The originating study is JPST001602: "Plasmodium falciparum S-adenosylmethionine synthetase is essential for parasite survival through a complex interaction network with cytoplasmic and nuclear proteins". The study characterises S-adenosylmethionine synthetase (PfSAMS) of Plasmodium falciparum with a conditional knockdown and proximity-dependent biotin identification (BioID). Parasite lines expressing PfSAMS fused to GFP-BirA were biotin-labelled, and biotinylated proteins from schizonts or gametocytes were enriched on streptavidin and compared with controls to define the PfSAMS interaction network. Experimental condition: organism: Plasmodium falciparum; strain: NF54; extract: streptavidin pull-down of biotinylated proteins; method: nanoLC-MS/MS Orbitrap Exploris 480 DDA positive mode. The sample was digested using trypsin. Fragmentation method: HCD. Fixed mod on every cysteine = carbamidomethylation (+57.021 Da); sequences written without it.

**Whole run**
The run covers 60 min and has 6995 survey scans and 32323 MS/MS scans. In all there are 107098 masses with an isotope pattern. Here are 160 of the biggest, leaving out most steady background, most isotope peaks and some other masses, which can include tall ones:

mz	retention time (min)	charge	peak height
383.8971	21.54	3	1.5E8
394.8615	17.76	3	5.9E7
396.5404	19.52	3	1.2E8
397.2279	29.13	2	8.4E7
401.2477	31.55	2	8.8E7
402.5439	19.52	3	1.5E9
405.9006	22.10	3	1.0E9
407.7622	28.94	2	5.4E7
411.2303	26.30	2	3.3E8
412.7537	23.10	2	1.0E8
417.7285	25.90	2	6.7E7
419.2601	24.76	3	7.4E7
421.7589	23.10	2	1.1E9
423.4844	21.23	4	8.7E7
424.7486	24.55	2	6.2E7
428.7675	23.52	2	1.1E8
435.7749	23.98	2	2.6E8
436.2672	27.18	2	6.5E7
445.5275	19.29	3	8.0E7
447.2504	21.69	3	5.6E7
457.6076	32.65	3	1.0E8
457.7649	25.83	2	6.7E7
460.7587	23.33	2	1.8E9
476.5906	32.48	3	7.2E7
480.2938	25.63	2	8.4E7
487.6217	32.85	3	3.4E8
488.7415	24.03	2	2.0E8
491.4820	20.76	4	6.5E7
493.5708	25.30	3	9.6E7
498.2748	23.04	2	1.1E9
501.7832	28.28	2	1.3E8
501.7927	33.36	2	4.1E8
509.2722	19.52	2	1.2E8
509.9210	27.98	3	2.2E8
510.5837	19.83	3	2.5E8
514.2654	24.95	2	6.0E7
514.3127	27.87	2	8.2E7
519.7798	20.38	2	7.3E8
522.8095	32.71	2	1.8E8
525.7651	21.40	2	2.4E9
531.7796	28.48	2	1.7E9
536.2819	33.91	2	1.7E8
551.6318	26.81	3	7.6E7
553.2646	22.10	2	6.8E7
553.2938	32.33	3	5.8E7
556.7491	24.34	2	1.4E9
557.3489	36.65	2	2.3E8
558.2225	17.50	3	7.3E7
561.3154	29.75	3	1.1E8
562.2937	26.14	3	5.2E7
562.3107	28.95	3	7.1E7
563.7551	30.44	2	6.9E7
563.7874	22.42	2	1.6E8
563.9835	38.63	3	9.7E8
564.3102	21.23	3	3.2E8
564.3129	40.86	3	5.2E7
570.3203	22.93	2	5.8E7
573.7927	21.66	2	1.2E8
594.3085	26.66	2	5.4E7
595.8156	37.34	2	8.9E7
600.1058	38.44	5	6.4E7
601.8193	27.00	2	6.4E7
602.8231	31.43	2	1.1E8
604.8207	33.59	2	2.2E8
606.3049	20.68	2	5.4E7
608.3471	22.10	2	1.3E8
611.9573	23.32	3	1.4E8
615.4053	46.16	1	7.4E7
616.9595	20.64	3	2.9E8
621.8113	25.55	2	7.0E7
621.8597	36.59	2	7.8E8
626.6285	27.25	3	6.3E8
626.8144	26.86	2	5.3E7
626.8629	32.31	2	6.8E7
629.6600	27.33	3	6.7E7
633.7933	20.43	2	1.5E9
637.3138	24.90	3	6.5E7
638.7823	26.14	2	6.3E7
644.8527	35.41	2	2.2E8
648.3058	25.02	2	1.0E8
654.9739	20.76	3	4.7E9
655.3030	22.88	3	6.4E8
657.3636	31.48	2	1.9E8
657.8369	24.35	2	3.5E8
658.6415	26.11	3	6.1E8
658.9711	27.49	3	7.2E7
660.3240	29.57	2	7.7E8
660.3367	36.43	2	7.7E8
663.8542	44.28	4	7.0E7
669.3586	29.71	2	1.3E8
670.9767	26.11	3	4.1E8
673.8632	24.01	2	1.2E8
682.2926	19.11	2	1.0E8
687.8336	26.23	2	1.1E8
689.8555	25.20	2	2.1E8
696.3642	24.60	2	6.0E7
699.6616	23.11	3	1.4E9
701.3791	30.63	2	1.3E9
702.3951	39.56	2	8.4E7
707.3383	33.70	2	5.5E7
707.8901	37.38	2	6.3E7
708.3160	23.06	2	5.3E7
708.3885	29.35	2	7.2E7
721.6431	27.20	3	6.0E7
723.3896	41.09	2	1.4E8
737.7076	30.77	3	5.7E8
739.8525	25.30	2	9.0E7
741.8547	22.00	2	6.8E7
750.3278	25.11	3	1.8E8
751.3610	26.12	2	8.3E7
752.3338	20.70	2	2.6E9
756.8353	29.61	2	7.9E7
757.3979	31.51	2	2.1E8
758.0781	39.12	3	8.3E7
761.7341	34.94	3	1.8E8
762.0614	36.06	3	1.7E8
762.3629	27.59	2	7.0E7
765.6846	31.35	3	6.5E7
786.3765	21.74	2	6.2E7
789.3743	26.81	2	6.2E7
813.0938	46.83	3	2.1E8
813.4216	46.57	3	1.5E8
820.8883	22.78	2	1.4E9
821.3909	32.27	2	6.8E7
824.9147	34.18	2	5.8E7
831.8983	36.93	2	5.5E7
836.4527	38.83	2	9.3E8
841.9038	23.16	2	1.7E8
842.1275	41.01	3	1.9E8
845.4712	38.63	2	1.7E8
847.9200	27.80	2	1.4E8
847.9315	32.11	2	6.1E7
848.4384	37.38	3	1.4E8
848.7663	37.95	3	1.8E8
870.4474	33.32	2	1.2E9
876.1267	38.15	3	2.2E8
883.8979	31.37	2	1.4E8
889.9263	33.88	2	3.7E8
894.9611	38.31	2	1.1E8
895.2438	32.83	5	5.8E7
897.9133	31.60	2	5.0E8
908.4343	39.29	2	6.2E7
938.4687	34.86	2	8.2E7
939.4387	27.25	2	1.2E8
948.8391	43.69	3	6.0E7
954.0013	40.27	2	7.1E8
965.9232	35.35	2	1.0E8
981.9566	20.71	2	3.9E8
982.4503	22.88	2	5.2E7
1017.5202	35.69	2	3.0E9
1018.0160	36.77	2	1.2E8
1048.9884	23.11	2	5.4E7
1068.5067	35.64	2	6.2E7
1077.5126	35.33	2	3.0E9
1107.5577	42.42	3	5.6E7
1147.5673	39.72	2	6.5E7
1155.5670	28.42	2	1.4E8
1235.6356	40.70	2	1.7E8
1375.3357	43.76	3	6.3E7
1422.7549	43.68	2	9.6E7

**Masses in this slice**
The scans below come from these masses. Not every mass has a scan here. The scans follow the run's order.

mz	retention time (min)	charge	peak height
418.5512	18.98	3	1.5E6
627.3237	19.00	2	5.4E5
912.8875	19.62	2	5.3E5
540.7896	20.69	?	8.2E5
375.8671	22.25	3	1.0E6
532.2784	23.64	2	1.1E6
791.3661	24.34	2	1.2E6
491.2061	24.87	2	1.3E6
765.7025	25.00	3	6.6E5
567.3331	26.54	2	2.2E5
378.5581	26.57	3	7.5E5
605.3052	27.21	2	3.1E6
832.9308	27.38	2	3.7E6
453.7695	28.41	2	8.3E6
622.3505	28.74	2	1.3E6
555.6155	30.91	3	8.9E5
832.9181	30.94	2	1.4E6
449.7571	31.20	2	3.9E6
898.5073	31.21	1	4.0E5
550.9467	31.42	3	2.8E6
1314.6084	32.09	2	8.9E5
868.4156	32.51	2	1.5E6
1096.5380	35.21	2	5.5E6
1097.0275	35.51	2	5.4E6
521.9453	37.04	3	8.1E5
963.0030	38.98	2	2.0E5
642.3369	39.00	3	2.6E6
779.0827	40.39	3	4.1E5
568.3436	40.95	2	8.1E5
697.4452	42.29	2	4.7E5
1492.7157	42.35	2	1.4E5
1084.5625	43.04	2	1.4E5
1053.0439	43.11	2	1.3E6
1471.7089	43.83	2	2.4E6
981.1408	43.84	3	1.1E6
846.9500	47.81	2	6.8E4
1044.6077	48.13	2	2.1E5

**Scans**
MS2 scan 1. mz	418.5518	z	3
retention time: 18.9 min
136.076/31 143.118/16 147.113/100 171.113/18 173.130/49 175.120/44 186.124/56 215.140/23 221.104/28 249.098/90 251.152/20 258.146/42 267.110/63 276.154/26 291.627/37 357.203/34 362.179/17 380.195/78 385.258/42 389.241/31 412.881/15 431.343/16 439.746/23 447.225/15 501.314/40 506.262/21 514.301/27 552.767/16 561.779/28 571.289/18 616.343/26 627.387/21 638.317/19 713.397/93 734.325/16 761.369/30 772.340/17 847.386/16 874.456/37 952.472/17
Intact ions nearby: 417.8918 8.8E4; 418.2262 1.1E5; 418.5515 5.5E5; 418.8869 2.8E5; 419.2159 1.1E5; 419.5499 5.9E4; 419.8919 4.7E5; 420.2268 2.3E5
What each peak is:
mz,ion
147.113,y1
380.195,b3
258.146,y2-H2O
874.456,y7
389.241,y3
761.369,y6
561.779,y9-H2O++
276.154,y2
215.140,a2
506.262,y8++
362.179,b3-H2O
412.881,prec-NH3+++
Leading candidate: IEHINEELEK (prob. 0.99)

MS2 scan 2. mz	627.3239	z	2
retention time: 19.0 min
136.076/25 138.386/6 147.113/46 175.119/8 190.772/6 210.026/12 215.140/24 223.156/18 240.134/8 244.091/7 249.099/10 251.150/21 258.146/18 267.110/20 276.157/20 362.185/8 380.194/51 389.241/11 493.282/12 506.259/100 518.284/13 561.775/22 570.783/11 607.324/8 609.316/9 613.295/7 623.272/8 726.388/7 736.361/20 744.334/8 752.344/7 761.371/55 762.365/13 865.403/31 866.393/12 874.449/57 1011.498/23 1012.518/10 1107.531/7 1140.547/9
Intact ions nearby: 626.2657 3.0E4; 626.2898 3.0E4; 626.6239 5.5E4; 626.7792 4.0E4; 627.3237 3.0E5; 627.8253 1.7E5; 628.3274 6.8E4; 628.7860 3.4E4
Same neutral mass as scan 1, at another charge and at about the same time. Shared peaks include scan 1's b3, y1, y2, y3, y6, y7 and y8++.
What each peak is:
mz,ion
506.259,y8++
874.449,y7
761.371,y6
380.194,b3
147.113,y1
865.403,b7
215.140,a2
1011.498,y8
561.775,y9-H2O++
251.150,internal HI
736.361,b6
267.110,internal EH
276.157,y2
223.156,internal HI-CO
258.146,y2-H2O
518.284,y4
493.282,b4
570.783,y9++
389.241,y3
249.099,internal EH-H2O
1140.547,y9
362.185,b3-H2O
607.324,b5
744.334,y6-NH3
1107.531,b9
244.091,internal NE
Leading candidate: IEHINEELEK (prob. 0.99)

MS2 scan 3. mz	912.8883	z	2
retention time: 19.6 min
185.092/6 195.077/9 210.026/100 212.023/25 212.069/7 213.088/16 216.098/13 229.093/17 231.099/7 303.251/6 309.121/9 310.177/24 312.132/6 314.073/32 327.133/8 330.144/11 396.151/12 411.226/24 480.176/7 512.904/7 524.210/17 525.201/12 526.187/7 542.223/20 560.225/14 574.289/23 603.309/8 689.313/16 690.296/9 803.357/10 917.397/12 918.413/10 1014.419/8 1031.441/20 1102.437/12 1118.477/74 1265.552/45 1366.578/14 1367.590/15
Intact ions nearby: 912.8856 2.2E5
What each peak is:
mz,ion
1118.477,y9
1265.552,y10
310.177,y2
411.226,y3
574.289,y4
542.223,b5-H2O
1031.441,y8
229.093,internal NN
213.088,b2-H2O
689.313,y5
1367.590,y11 13C
1366.578,y11
560.225,b5
216.098,internal TN
917.397,y7
803.357,y6
327.133,b3-H2O
1014.419,y8-NH3
231.099,b2
Leading candidate: ETNNTFSNNNDYTYK (prob. 0.99)

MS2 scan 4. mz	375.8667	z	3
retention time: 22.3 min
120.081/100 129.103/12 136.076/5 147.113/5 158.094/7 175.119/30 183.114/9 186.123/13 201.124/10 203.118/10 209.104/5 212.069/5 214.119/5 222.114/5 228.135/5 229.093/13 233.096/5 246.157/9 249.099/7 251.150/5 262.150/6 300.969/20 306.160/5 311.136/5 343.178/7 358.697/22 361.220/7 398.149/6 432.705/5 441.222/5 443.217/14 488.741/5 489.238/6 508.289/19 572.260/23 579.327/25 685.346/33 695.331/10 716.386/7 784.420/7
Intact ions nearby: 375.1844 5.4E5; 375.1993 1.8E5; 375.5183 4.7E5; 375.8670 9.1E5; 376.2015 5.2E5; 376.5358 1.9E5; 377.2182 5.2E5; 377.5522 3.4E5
What each peak is:
mz,ion
685.346,y5
175.119,y1
572.260,y4
443.217,y3
343.178,y5++
784.420,y6
158.094,y1-NH3
398.149,internal EHM
228.135,b2
222.114,y3++
441.222,y7-NH3++
306.160,y2
Leading candidate: LNNVLEHMR (prob. 0.99)
Apparently also in the isolation window: FMEHAFVSR/3 at m/z 375.18, with y2 262.150, y3 361.220, y4 508.289, y5 579.327, y6 716.386

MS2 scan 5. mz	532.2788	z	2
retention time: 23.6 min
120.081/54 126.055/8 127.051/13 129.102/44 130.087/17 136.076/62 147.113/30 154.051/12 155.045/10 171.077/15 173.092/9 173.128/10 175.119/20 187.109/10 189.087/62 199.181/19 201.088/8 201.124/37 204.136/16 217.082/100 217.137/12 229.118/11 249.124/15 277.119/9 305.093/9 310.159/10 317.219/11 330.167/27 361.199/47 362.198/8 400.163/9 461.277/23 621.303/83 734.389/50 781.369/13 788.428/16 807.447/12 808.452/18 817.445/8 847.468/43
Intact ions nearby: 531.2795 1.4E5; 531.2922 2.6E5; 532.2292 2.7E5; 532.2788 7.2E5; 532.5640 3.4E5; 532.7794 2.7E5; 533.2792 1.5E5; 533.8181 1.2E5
What each peak is:
mz,ion
217.082,b2
621.303,y6
189.087,a2
734.389,y7
129.102,y1-H2O
847.468,y8
201.124,internal SL
147.113,y1
330.167,b3
461.277,y5
130.087,y1-NH3
204.136,y2
317.219,y3
173.128,internal SL-CO
187.109,y2-NH3
305.093,internal CGS
Leading candidate: SELICGSLGK (prob. 0.99)

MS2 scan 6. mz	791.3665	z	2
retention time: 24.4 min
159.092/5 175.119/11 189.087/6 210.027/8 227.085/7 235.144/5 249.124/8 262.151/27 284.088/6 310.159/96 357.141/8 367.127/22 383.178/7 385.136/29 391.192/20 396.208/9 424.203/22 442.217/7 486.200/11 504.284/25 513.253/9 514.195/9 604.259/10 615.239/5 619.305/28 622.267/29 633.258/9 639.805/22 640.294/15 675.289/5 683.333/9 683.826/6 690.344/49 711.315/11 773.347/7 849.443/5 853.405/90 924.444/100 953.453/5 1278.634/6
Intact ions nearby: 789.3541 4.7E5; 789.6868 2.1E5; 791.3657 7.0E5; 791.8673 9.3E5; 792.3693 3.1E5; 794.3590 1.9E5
What each peak is:
mz,ion
924.444,y8
853.405,y7
690.344,y6
619.305,y5
262.151,y2
504.284,y4
639.805,y9++
391.192,y3
711.315,b5-H2O
175.119,y1
683.333,y10++
513.253,internal SK[Biotin]A
189.087,a2
1278.634,y9
Leading candidate: ESSK[Biotin]AYADIESR (prob. 0.90)

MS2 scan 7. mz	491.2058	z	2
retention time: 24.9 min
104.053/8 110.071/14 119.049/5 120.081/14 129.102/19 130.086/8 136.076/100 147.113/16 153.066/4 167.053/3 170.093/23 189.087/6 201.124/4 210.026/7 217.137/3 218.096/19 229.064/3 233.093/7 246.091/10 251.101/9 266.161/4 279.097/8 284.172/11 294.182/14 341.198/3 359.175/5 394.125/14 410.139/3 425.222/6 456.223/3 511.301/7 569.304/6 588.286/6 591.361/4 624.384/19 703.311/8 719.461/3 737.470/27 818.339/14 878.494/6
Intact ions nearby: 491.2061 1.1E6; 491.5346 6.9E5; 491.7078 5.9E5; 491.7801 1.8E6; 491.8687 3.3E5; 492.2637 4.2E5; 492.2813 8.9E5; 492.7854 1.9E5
What each peak is:
mz,ion
136.076,imm. Y
129.102,y1-H2O
147.113,y1
818.339,y6
120.081,imm. F
394.125,b3
294.182,y2
251.101,a2
130.086,y1-NH3
104.053,imm. M
703.311,y5
279.097,b2
425.222,y3
588.286,y4
410.139,internal DYM
Leading candidate: YDDYMFK (prob. 0.99)
Apparently also in the isolation window: NMLLNLHK/2 at m/z 491.78, with b2 246.091, y2 284.172, b3 359.175, y4 511.301, y5 624.384, y6 737.470

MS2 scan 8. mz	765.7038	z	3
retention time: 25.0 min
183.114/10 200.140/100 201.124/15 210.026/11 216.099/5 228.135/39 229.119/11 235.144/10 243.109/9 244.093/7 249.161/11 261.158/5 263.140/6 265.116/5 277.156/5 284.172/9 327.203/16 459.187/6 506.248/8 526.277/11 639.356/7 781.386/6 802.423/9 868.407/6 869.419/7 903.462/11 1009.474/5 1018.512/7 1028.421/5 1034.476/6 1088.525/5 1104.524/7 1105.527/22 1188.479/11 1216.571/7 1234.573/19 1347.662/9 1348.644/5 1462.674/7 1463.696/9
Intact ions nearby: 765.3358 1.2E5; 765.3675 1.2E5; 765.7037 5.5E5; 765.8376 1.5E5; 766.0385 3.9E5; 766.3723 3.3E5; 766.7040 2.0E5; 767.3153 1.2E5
What each peak is:
mz,ion
200.140,a2
228.135,b2
1105.527,y9
1234.573,y10
327.203,b3
201.124,internal DI-CO
249.161,internal YI-CO
229.119,internal DI
903.462,y7
526.277,y4
235.144,internal VY-CO
1347.662,y11
284.172,y2
243.109,internal NQ
802.423,y6
1462.674,y12
639.356,y5
1018.512,y8
244.093,internal QD
1216.571,y10-H2O
263.140,internal VY
459.187,internal TNQD
1034.476,y17++
216.099,internal TN
277.156,internal YI
Leading candidate: NIVYTNQDIESDTYINQHK (prob. 0.99)

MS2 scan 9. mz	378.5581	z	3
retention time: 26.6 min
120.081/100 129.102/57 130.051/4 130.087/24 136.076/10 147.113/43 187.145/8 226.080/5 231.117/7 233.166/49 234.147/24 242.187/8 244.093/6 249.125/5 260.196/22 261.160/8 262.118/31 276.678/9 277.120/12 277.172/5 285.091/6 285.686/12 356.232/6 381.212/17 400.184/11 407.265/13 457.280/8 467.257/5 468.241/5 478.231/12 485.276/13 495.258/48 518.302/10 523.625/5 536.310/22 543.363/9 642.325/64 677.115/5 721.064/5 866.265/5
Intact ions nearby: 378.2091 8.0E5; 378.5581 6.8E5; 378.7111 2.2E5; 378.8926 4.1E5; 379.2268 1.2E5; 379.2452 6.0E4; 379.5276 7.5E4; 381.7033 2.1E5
What each peak is:
mz,ion
120.081,imm. F
129.102,y1-H2O
233.166,internal FL-CO
147.113,y1
130.087,y1-NH3
536.310,y4
260.196,y2
381.212,y6-NH3++
407.265,y3
485.276,b4
277.120,internal EF
518.302,y4-H2O
457.280,a4
242.187,b2
261.160,internal FL
244.093,internal NE
356.232,b3
467.257,b4-H2O
249.125,internal EF-CO
468.241,b4-NH3
Leading candidate: LKNEIEFLK (prob. 0.99)

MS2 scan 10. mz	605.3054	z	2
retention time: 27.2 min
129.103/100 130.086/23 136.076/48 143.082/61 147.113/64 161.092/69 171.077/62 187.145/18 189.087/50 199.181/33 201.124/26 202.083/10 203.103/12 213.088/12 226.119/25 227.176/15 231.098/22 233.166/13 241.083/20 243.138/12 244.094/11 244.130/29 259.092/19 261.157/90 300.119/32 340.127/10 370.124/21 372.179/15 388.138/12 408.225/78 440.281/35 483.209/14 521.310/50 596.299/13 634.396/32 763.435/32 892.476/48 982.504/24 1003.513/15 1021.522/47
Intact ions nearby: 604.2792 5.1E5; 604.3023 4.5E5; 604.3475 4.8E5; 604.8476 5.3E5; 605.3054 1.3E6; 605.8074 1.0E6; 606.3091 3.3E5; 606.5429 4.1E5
What each peak is:
mz,ion
129.103,y1-H2O
261.157,y2
408.225,y3
161.092,a2
147.113,y1
171.077,b2-H2O
521.310,y4
189.087,b2
892.476,y7
1021.522,y8
199.181,internal LL-CO
300.119,b3-H2O
763.435,y6
634.396,y5
244.130,y2-NH3
130.086,y1-NH3
231.098,internal TE
370.124,internal EEE-H2O
241.083,internal EE-H2O
259.092,internal EE
227.176,internal LL
1003.513,y8-H2O
372.179,internal EEL
596.299,prec-H2O++
203.103,internal TE-CO
213.088,internal TE-H2O
388.138,internal EEE
Leading candidate: STEEELLFNK (prob. 0.99)

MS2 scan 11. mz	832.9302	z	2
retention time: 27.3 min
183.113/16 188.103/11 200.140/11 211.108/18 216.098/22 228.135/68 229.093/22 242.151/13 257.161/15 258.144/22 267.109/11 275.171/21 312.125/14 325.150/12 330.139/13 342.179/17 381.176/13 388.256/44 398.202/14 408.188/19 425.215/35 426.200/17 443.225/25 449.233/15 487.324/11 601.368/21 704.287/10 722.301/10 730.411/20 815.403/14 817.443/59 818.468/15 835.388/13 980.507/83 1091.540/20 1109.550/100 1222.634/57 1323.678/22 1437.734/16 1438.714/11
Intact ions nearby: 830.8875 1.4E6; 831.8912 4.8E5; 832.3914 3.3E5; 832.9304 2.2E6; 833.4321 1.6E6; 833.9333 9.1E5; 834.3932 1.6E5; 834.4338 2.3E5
What each peak is:
mz,ion
1109.550,y9
980.507,y8
228.135,b2
817.443,y7
1222.634,y10
388.256,y3
425.215,b4-H2O
443.225,b4
216.098,internal NT
229.093,internal NN
258.144,y2-NH3
1323.678,y11
275.171,y2
601.368,y5
1091.540,y9-H2O
730.411,y6
211.108,b2-NH3
342.179,b3
426.200,b4-NH3
1437.734,y12
257.161,y2-H2O
330.139,internal NNT
242.151,internal LQ
325.150,b3-NH3
487.324,y4
200.140,a2
188.103,internal NT-CO
Leading candidate: LNNTLEYSENVLQK (prob. 0.99)

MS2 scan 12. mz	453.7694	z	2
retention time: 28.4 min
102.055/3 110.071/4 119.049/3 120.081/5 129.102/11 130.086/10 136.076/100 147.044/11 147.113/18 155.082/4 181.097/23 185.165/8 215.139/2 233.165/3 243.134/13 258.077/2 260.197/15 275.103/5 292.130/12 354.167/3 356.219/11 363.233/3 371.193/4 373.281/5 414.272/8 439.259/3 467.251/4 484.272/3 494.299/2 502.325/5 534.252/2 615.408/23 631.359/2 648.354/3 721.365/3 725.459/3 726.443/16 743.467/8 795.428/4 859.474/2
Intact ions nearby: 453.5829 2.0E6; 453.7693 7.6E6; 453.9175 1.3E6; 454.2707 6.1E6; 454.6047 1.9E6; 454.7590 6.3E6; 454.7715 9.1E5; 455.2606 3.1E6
What each peak is:
mz,ion
136.076,imm. Y
615.408,y5
147.113,y1
726.443,y6-NH3
260.197,y2
243.134,internal LE
292.130,b2
129.102,y1-H2O
356.219,internal LEI
130.086,y1-NH3
743.467,y6
373.281,y3
502.325,y4
275.103,b2-NH3
371.193,internal QLE
102.055,imm. E
725.459,y6-H2O
363.233,y6-H2O++
215.139,internal LE-CO
534.252,b4
Leading candidate: YQLEIIK (prob. 0.98)

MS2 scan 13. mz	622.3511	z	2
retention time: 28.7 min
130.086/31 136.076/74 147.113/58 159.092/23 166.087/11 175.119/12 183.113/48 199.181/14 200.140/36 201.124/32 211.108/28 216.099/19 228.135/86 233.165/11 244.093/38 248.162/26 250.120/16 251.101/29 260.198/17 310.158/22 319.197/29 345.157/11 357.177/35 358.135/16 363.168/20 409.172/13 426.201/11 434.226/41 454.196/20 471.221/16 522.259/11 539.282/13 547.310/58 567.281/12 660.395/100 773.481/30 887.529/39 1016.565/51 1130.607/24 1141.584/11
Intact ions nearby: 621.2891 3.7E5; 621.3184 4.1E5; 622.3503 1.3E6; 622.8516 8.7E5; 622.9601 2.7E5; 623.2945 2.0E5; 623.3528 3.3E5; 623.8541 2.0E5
What each peak is:
mz,ion
660.395,y6
228.135,b2
547.310,y5
147.113,y1
1016.565,y9
434.226,y4
887.529,y8
244.093,internal NE
200.140,a2
357.177,b3
130.086,y1-NH3
773.481,y7
319.197,y3
211.108,b2-NH3
248.162,y2
1130.607,y10
454.196,b4-NH3
216.099,internal NE-CO
358.135,internal NEN
471.221,b4
567.281,b5-NH3
Leading candidate: LNENIIIDATK (prob. 0.99)

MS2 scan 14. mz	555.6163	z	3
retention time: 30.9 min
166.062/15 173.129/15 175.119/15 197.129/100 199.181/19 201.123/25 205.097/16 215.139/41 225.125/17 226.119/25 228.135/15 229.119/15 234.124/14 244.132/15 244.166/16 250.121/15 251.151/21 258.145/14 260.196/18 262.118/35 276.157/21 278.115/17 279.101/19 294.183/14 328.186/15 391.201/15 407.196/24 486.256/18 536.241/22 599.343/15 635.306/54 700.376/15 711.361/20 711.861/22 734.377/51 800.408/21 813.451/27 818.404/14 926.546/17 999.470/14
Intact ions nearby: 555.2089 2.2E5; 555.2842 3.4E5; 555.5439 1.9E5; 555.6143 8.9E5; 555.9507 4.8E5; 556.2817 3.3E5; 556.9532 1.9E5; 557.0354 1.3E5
What each peak is:
mz,ion
635.306,y5
734.377,y6
226.119,b2-H2O
407.196,y3
711.861,y12++ 13C
536.241,y4
800.408,b7
276.157,y2
711.361,y12++
486.256,b4
599.343,b5
244.132,b2
328.186,internal VVE
258.145,y2-H2O
Leading candidate: DKEIINSMVVEMEK (prob. 0.99)

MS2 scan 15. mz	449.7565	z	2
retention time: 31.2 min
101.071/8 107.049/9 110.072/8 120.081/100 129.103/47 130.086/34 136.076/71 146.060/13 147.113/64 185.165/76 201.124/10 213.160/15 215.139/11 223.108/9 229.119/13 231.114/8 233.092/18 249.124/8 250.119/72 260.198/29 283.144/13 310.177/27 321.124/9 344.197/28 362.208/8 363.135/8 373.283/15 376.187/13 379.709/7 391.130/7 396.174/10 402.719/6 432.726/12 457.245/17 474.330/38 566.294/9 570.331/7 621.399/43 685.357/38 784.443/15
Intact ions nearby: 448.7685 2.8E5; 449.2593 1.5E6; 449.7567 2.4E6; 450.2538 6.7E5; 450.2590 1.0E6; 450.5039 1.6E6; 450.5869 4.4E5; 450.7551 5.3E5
What each peak is:
mz,ion
120.081,imm. F
250.119,a2
136.076,imm. Y
147.113,y1
129.103,y1-H2O
621.399,y5
474.330,y4
130.086,y1-NH3
260.198,y2
344.197,internal FTL-H2O
373.283,y3
215.139,internal TL
231.114,internal FT-H2O
362.208,internal FTL
249.124,internal FT
Leading candidate: NYFTLIK (prob. 0.99)

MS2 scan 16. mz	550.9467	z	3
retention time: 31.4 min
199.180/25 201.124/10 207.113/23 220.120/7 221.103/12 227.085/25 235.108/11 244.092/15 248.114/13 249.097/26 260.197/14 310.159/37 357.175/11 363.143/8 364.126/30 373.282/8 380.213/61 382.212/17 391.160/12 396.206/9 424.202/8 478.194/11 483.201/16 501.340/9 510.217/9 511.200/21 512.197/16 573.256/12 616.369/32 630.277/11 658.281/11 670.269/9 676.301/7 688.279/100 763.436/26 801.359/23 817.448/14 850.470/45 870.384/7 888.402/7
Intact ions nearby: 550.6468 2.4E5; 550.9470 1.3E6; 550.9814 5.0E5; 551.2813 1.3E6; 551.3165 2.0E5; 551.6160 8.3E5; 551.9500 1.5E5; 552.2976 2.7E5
What each peak is:
mz,ion
688.279,b6
850.470,y7
616.369,y5
763.436,y6
801.359,b7
260.197,y2
391.160,internal FDQ
573.256,b5
357.175,internal DQI
478.194,internal SFDQ
670.269,b6-H2O
501.340,y4
373.282,y3
888.402,b8
870.384,b8-H2O
Leading candidate: KGEEEDISFDQILK (prob. 0.99)

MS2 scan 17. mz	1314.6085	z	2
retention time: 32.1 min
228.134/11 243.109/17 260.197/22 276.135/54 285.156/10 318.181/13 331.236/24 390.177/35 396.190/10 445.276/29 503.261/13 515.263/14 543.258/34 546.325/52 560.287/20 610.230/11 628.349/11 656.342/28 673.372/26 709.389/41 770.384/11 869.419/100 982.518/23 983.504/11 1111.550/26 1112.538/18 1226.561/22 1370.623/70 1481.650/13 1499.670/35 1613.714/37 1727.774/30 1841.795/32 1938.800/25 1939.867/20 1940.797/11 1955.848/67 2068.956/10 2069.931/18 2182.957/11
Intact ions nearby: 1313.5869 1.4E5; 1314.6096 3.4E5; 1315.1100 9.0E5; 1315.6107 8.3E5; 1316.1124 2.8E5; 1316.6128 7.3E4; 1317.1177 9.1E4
What each peak is:
mz,ion
869.419,y7
1370.623,y12
1955.848,y17
276.135,internal FQ
546.325,y5
709.389,y6
1613.714,y14
390.177,internal FQN
1499.670,y13
543.258,b5-NH3
1841.795,y16
1727.774,y15
445.276,y4
656.342,b6-NH3
1111.550,y9
673.372,b6
1938.800,y17-NH3
331.236,y3
982.518,y8
260.197,y2
1226.561,y10
560.287,b5
243.109,internal QN
1481.650,y13-H2O
318.181,b3
503.261,internal IFQN
228.134,internal NI
770.384,b7-NH3
2182.957,y19
2068.956,y18
Leading candidate: GIFQNINNNNEGSDEICYTNALK (prob. 0.99)

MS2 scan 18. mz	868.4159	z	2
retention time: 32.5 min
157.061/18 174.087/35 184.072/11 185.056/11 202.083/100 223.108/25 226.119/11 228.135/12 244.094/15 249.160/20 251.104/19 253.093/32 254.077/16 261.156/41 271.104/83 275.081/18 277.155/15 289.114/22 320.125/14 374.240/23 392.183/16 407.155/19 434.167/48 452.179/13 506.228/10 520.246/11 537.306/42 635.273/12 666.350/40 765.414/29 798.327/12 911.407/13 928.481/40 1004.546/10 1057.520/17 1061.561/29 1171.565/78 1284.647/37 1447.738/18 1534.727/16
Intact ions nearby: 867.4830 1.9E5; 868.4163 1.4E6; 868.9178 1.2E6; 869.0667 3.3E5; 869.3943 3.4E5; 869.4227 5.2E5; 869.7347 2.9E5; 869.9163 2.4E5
What each peak is:
mz,ion
202.083,b2
271.104,b3-H2O
1171.565,y9
434.167,b4-H2O
537.306,y4
261.156,y2
928.481,y7
666.350,y5
1284.647,y10
174.087,a2
765.414,y6
223.108,internal SY-CO
374.240,y3
289.114,b3
249.160,internal YI-CO
407.155,internal NEY
251.104,internal SY
1057.520,y8
392.183,internal EYV
277.155,internal YI
244.094,internal NE
452.179,b4
228.135,internal IN
184.072,b2-H2O
185.056,b2-NH3
506.228,internal NEYV
Leading candidate: NSSYINEYVEYLNK (prob. 0.99)

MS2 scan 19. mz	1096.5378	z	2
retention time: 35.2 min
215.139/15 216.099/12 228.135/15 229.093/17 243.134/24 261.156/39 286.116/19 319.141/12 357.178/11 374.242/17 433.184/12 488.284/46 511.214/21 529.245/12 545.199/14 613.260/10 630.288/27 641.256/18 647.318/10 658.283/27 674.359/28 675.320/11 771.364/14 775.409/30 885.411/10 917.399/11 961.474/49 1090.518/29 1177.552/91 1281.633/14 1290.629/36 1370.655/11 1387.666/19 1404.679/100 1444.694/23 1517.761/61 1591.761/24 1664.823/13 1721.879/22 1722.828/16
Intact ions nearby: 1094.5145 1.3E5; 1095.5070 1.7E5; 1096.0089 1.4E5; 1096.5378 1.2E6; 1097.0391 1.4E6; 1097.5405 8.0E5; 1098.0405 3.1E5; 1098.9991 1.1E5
What each peak is:
mz,ion
1404.679,y12
1177.552,y10
1517.761,y13
961.474,y8
488.284,y4
261.156,y2
1290.629,y11
775.409,y6
1090.518,y9
674.359,y5
658.283,b6-NH3
243.134,b2
511.214,b5-NH3
286.116,internal NNG
1387.666,y12-NH3
229.093,internal NN
374.242,y3
228.135,internal IN
215.139,a2
771.364,b7-NH3
1664.823,y14
433.184,internal NNGF
319.141,internal NGF
357.178,b3
885.411,b8-NH3
Leading candidate: LENNGFINLSEGETWNLNK (prob. 0.99)

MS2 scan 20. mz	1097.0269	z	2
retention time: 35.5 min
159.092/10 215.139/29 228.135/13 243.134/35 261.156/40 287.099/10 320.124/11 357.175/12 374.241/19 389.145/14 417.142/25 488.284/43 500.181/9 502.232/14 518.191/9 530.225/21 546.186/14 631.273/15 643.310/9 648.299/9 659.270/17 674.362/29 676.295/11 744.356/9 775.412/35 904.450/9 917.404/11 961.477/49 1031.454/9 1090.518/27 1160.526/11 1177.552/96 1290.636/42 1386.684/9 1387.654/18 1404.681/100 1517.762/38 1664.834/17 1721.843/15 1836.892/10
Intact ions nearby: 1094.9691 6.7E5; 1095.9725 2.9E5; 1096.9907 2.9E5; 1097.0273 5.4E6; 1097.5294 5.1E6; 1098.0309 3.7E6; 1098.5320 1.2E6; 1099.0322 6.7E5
Against scan 19, the neutral mass is about 0.98 Da heavier. The peaks in common include that scan's y6, y8, y9, y10, y11, y12, y13 and y14.
What each peak is:
mz,ion
1404.681,y12
1177.552,y10
961.477,y8
488.284,y4
1290.636,y11
261.156,y2
1517.762,y13
243.134,b2
775.412,y6
674.362,y5
215.139,a2
1090.518,y9
374.241,y3
1387.654,y12-NH3
659.270,b6-NH3
1664.834,y14
1721.843,y15
228.135,internal IN
357.175,b3
320.124,internal N[Deamidated]GF
676.295,b6
1160.526,y10-NH3
159.092,imm. W
287.099,internal NN[Deamidated]G
1836.892,y16
648.299,a6
904.450,y7
Leading candidate: LENN[Deamidated]GFINLSEGETWNLNK (prob. 0.98)

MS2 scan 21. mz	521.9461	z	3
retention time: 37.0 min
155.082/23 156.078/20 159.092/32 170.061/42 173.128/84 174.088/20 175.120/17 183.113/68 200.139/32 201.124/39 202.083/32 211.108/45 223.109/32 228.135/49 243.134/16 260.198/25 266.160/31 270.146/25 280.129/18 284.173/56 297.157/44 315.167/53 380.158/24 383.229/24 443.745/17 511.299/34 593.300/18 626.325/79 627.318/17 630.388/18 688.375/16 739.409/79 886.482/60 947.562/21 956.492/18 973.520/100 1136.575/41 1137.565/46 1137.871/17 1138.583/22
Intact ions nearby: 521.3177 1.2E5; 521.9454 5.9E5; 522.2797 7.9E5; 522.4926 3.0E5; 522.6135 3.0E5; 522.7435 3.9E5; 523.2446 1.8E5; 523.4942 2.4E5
What each peak is:
mz,ion
973.520,y8
173.128,internal SL-CO
626.325,y5
739.409,y6
183.113,internal SL-H2O
886.482,y7
284.173,y2
315.167,b3
228.135,b2
211.108,b2-NH3
297.157,b3-H2O
1136.575,y9
201.124,internal SL
511.299,y4
200.139,a2
202.083,internal NS
266.160,y2-H2O
174.088,internal NS-CO
956.492,y8-NH3
443.745,y7++
Leading candidate: LNSLYSFLDNLHK (prob. 0.99)

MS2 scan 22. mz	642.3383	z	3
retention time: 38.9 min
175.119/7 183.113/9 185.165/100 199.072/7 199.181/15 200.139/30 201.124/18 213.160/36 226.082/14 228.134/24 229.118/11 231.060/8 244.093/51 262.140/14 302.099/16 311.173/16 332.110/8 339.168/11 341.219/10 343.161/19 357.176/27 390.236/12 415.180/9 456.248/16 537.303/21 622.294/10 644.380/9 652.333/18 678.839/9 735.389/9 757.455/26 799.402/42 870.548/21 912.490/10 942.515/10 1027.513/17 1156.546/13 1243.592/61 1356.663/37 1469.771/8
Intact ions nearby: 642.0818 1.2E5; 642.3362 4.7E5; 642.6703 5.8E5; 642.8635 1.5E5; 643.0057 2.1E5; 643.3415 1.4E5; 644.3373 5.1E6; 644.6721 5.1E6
What each peak is:
mz,ion
185.165,a2
1243.592,y10
244.093,internal EN
799.402,y6
1356.663,y11
213.160,b2
200.139,internal NI-CO
357.176,internal ENI
228.134,internal NI
537.303,y4
343.161,internal VEN
201.124,internal LS
652.333,y5
1027.513,y8
456.248,b4
262.140,y2
226.082,internal EN-H2O
1156.546,y9
390.236,y3
339.168,internal ENI-H2O
229.118,internal VE
912.490,y7
341.219,internal NIL
622.294,y10++
735.389,y12++
678.839,y11++
183.113,internal LS-H2O
1469.771,y12
332.110,internal SED
Leading candidate: IVENILSEDIFDFKDK (prob. 0.99)

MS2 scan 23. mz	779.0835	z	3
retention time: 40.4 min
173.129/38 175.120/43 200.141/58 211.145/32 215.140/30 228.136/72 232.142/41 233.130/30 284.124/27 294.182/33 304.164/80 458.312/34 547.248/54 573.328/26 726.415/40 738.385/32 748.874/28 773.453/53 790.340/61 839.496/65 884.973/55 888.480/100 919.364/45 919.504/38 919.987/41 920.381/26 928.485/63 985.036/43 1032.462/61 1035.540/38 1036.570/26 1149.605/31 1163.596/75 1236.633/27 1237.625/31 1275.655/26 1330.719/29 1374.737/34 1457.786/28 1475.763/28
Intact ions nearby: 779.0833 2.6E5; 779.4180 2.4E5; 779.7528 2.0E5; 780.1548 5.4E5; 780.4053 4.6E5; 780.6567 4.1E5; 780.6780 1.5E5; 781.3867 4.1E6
What each peak is:
mz,ion
888.480,y8
839.496,b7
773.453,y7
175.120,y1
232.142,y2
726.415,b6
1035.540,y9
458.312,y4
1237.625,y11 13C
1149.605,y10
748.874,y13++
1236.633,y11
573.328,y5
Leading candidate: KQELINLPYSNFDSLDLIGR (prob. 0.99)

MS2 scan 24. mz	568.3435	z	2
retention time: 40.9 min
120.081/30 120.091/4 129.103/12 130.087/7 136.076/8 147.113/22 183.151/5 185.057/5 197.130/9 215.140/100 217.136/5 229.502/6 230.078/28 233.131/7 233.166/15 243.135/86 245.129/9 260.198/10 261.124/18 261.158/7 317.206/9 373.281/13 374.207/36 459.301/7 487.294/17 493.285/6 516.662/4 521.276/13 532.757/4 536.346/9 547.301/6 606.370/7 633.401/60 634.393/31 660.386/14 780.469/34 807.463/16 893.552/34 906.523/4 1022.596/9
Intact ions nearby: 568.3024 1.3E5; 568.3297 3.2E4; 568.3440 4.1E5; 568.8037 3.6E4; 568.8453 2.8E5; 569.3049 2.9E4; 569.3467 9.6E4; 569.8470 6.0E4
What each peak is:
mz,ion
215.140,a2
243.135,b2
633.401,y5
374.207,internal PYL
893.552,y7
780.469,y6
120.081,imm. F
147.113,y1
261.124,internal PY
487.294,internal PYLI
521.276,internal IFPY
373.281,y3
129.103,y1-H2O
260.198,y2
1022.596,y8
536.346,y4
245.129,internal FP
317.206,y5++
136.076,imm. Y
130.087,y1-NH3
233.131,internal PY-CO
217.136,internal FP-CO
Leading candidate: LEIFPYLIK (prob. 0.99)

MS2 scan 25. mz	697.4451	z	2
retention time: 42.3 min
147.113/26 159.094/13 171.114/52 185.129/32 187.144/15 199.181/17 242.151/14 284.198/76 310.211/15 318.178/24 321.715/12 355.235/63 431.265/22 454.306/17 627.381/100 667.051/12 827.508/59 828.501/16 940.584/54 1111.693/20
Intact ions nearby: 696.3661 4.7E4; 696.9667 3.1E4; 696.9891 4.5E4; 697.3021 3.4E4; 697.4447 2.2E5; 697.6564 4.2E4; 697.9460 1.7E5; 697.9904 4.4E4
What each peak is:
mz,ion
627.381,y6
284.198,b3
355.235,b4
827.508,y8
940.584,y9
171.114,b2
185.129,internal LA
147.113,y1
318.178,y3
431.265,y4
454.306,b5
Leading candidate: AVLAVLSIPVIGNK (prob. 0.99)

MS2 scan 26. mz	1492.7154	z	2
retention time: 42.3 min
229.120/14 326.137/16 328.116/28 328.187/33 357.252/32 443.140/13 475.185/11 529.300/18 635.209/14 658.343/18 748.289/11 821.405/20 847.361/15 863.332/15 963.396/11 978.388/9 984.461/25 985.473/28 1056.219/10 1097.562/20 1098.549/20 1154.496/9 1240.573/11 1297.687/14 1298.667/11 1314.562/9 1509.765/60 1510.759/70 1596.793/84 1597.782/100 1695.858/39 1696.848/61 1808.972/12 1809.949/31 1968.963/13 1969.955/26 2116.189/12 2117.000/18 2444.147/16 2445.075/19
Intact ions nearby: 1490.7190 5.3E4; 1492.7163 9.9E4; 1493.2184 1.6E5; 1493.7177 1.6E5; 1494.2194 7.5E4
What each peak is:
mz,ion
1596.793,y14
1510.759,y13 13C
1696.848,y15 13C
1509.765,y13
1695.858,y15
328.187,b3
357.252,y3
985.473,y8 13C
328.116,internal DPD
1969.955,y17 13C
984.461,y8
821.405,y7
1097.562,y9
658.343,y6
529.300,y5
1297.687,y11
1968.963,y17
443.140,internal DPDD
1808.972,y16
475.185,internal PDDF
Leading candidate: VVEVDPDDFCIVSPDTVIYYEGDPIK (prob. 0.90)

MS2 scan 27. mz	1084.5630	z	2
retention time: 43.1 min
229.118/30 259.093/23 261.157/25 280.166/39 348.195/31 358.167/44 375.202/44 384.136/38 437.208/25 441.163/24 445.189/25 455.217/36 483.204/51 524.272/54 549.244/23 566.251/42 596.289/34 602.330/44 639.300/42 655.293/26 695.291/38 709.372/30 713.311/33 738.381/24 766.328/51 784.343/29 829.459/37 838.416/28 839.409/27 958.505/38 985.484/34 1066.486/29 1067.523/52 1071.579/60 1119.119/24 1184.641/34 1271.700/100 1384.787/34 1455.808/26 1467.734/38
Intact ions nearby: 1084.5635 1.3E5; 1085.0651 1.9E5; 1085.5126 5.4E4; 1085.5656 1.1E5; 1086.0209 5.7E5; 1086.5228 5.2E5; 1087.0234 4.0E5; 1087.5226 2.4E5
What each peak is:
mz,ion
1271.700,y11
1071.579,y9
766.328,b7-H2O
375.202,y3
602.330,y5
358.167,y3-NH3
566.251,b5-H2O
695.291,b6-H2O
958.505,y8
829.459,y7
455.217,b4
1384.787,y12
713.311,b6
229.118,internal VE
784.343,b7
1455.808,y13
437.208,b4-H2O
261.157,y2
259.093,internal EE
Leading candidate: EPVEEEAISIIENININNK (prob. 0.99)

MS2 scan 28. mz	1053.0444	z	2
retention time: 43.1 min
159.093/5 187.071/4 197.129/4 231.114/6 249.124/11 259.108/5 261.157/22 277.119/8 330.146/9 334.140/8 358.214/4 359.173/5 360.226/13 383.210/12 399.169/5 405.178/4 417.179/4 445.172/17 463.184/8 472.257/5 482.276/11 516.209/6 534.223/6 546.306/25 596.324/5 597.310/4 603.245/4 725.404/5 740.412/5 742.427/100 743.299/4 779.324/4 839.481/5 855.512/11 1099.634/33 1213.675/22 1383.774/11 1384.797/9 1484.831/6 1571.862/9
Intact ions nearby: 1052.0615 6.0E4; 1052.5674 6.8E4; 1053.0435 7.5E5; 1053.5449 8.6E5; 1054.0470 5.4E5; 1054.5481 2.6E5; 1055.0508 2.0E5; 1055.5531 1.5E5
What each peak is:
mz,ion
742.427,y6
1099.634,y9
546.306,y4
261.157,y2
1213.675,y10
445.172,b4-H2O
360.226,y3
383.210,internal PVW
249.124,a2
1383.774,y12
482.276,internal PVWV
855.512,y7
1571.862,y14
330.146,b3-H2O
334.140,internal FAD
277.119,b2
463.184,b4
534.223,b5
516.209,b5-H2O
1484.831,y13
259.108,b2-H2O
740.412,internal PFLPVW
472.257,internal INPF
725.404,y6-NH3
159.093,imm. W
596.324,internal PVWVN
359.173,internal NPF
187.071,internal AD
603.245,b6-H2O
405.178,internal FADA
779.324,b8
197.129,internal PV
358.214,internal PFL
Leading candidate: EFADASTGINPFLPVWVNK (prob. 0.99)

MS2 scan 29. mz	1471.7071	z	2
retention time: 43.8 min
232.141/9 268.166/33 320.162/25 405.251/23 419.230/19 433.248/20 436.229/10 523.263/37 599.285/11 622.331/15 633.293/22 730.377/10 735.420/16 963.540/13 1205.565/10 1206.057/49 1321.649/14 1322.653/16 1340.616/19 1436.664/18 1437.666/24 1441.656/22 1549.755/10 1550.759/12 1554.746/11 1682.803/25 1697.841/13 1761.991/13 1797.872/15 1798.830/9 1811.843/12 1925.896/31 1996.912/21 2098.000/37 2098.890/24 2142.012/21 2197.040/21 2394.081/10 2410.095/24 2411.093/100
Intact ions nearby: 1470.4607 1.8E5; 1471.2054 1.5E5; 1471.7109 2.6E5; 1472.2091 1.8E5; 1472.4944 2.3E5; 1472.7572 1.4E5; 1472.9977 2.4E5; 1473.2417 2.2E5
What each peak is:
mz,ion
2411.093,y22
1206.057,y22++
523.263,y5
268.166,b3-H2O
320.162,internal TAF
1437.666,y13 13C
405.251,a4
2142.012,y19
433.248,b4
419.230,internal TAFV
1436.664,y13
1322.653,y12 13C
735.420,y7
622.331,y6
1321.649,y12
963.540,y9
1550.759,y14 13C
1811.843,y16
2394.081,y22-NH3
1549.755,y14
436.229,y4
232.141,y2
Leading candidate: ITAFVPGDGCLN[Deamidated]FIDENDEVLVSGFGR (prob. 0.95)

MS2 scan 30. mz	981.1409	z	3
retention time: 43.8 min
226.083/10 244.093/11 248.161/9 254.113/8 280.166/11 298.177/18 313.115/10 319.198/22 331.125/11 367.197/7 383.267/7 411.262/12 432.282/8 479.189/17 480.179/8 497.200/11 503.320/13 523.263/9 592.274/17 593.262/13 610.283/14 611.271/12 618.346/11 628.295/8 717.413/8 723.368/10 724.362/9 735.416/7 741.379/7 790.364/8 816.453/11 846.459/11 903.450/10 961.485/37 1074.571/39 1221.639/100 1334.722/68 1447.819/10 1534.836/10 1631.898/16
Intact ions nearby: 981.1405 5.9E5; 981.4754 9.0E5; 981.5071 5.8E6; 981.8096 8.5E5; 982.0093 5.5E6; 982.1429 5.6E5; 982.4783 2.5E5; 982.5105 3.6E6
What each peak is:
mz,ion
523.263,y5
717.413,y7-H2O
735.416,y7
Leading candidate: ITAFVPGDGCLNFIDENDEVLVSGFGR (prob. 0.60)

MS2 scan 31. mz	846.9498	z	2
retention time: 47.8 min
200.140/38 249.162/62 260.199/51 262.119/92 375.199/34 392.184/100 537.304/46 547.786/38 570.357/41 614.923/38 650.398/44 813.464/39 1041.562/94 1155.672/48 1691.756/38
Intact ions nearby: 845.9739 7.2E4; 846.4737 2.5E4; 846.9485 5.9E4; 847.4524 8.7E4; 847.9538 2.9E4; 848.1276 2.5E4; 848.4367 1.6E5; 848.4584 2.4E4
What each peak is:
mz,ion
392.184,b3
1041.562,y8
249.162,a2
260.199,y2
537.304,y4
650.398,y5
813.464,y6
Leading candidate: LYDFIIDYLNYIK (prob. 0.99)

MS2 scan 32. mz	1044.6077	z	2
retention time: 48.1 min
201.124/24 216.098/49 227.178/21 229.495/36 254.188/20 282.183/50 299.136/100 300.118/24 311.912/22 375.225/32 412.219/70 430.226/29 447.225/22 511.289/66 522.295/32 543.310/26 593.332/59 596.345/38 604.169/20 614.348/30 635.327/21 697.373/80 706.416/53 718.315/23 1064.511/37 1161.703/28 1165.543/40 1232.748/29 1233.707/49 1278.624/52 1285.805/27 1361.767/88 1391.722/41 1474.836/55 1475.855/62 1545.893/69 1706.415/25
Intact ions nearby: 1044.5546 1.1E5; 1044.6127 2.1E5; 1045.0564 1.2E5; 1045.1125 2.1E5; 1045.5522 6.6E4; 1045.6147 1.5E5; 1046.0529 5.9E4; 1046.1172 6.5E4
What each peak is:
mz,ion
299.136,b3-H2O
1361.767,y12
412.219,b4-H2O
1545.893,y14
593.332,y5
1474.836,y13
706.416,y6
216.098,b2
596.345,b6-H2O
522.295,y4
375.225,y3
614.348,b6
1232.748,y11
430.226,b4
1161.703,y10
543.310,b5
300.118,b3-NH3
447.225,internal LAFD
227.178,internal IL
Leading candidate: NTTILAIEALQTILAFDLK (prob. 0.99)

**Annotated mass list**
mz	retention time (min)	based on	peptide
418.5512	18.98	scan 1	IEHINEELEK
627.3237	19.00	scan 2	IEHINEELEK
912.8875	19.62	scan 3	ETNNTFSNNNDYTYK
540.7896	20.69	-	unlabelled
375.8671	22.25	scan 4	LNNVLEHMR
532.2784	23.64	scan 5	SELICGSLGK
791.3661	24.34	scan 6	ESSK[Biotin]AYADIESR
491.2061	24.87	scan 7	YDDYMFK
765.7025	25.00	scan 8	NIVYTNQDIESDTYINQHK
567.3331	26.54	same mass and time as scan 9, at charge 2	LKNEIEFLK
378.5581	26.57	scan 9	LKNEIEFLK
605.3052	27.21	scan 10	STEEELLFNK
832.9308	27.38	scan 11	LNNTLEYSENVLQK
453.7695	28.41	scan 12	YQLEIIK
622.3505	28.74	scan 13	LNENIIIDATK
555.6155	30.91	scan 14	DKEIINSMVVEMEK
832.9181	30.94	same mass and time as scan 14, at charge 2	DKEIINSMVVEMEK
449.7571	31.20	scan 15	NYFTLIK
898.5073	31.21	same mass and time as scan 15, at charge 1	NYFTLIK
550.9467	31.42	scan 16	KGEEEDISFDQILK
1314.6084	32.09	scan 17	GIFQNINNNNEGSDEICYTNALK
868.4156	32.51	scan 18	NSSYINEYVEYLNK
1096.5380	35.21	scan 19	LENNGFINLSEGETWNLNK
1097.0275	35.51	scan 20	LENN[Deamidated]GFINLSEGETWNLNK
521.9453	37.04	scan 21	LNSLYSFLDNLHK
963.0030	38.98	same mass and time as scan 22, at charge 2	IVENILSEDIFDFKDK
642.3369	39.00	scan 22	IVENILSEDIFDFKDK
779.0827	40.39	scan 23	KQELINLPYSNFDSLDLIGR
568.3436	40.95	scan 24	LEIFPYLIK
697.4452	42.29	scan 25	AVLAVLSIPVIGNK
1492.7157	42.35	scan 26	VVEVDPDDFCIVSPDTVIYYEGDPIK
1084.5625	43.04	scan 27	EPVEEEAISIIENININNK
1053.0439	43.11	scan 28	EFADASTGINPFLPVWVNK
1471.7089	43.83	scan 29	ITAFVPGDGCLN[Deamidated]FIDENDEVLVSGFGR
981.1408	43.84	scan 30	ITAFVPGDGCLNFIDENDEVLVSGFGR (uncertain)
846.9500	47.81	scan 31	LYDFIIDYLNYIK
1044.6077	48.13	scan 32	NTTILAIEALQTILAFDLK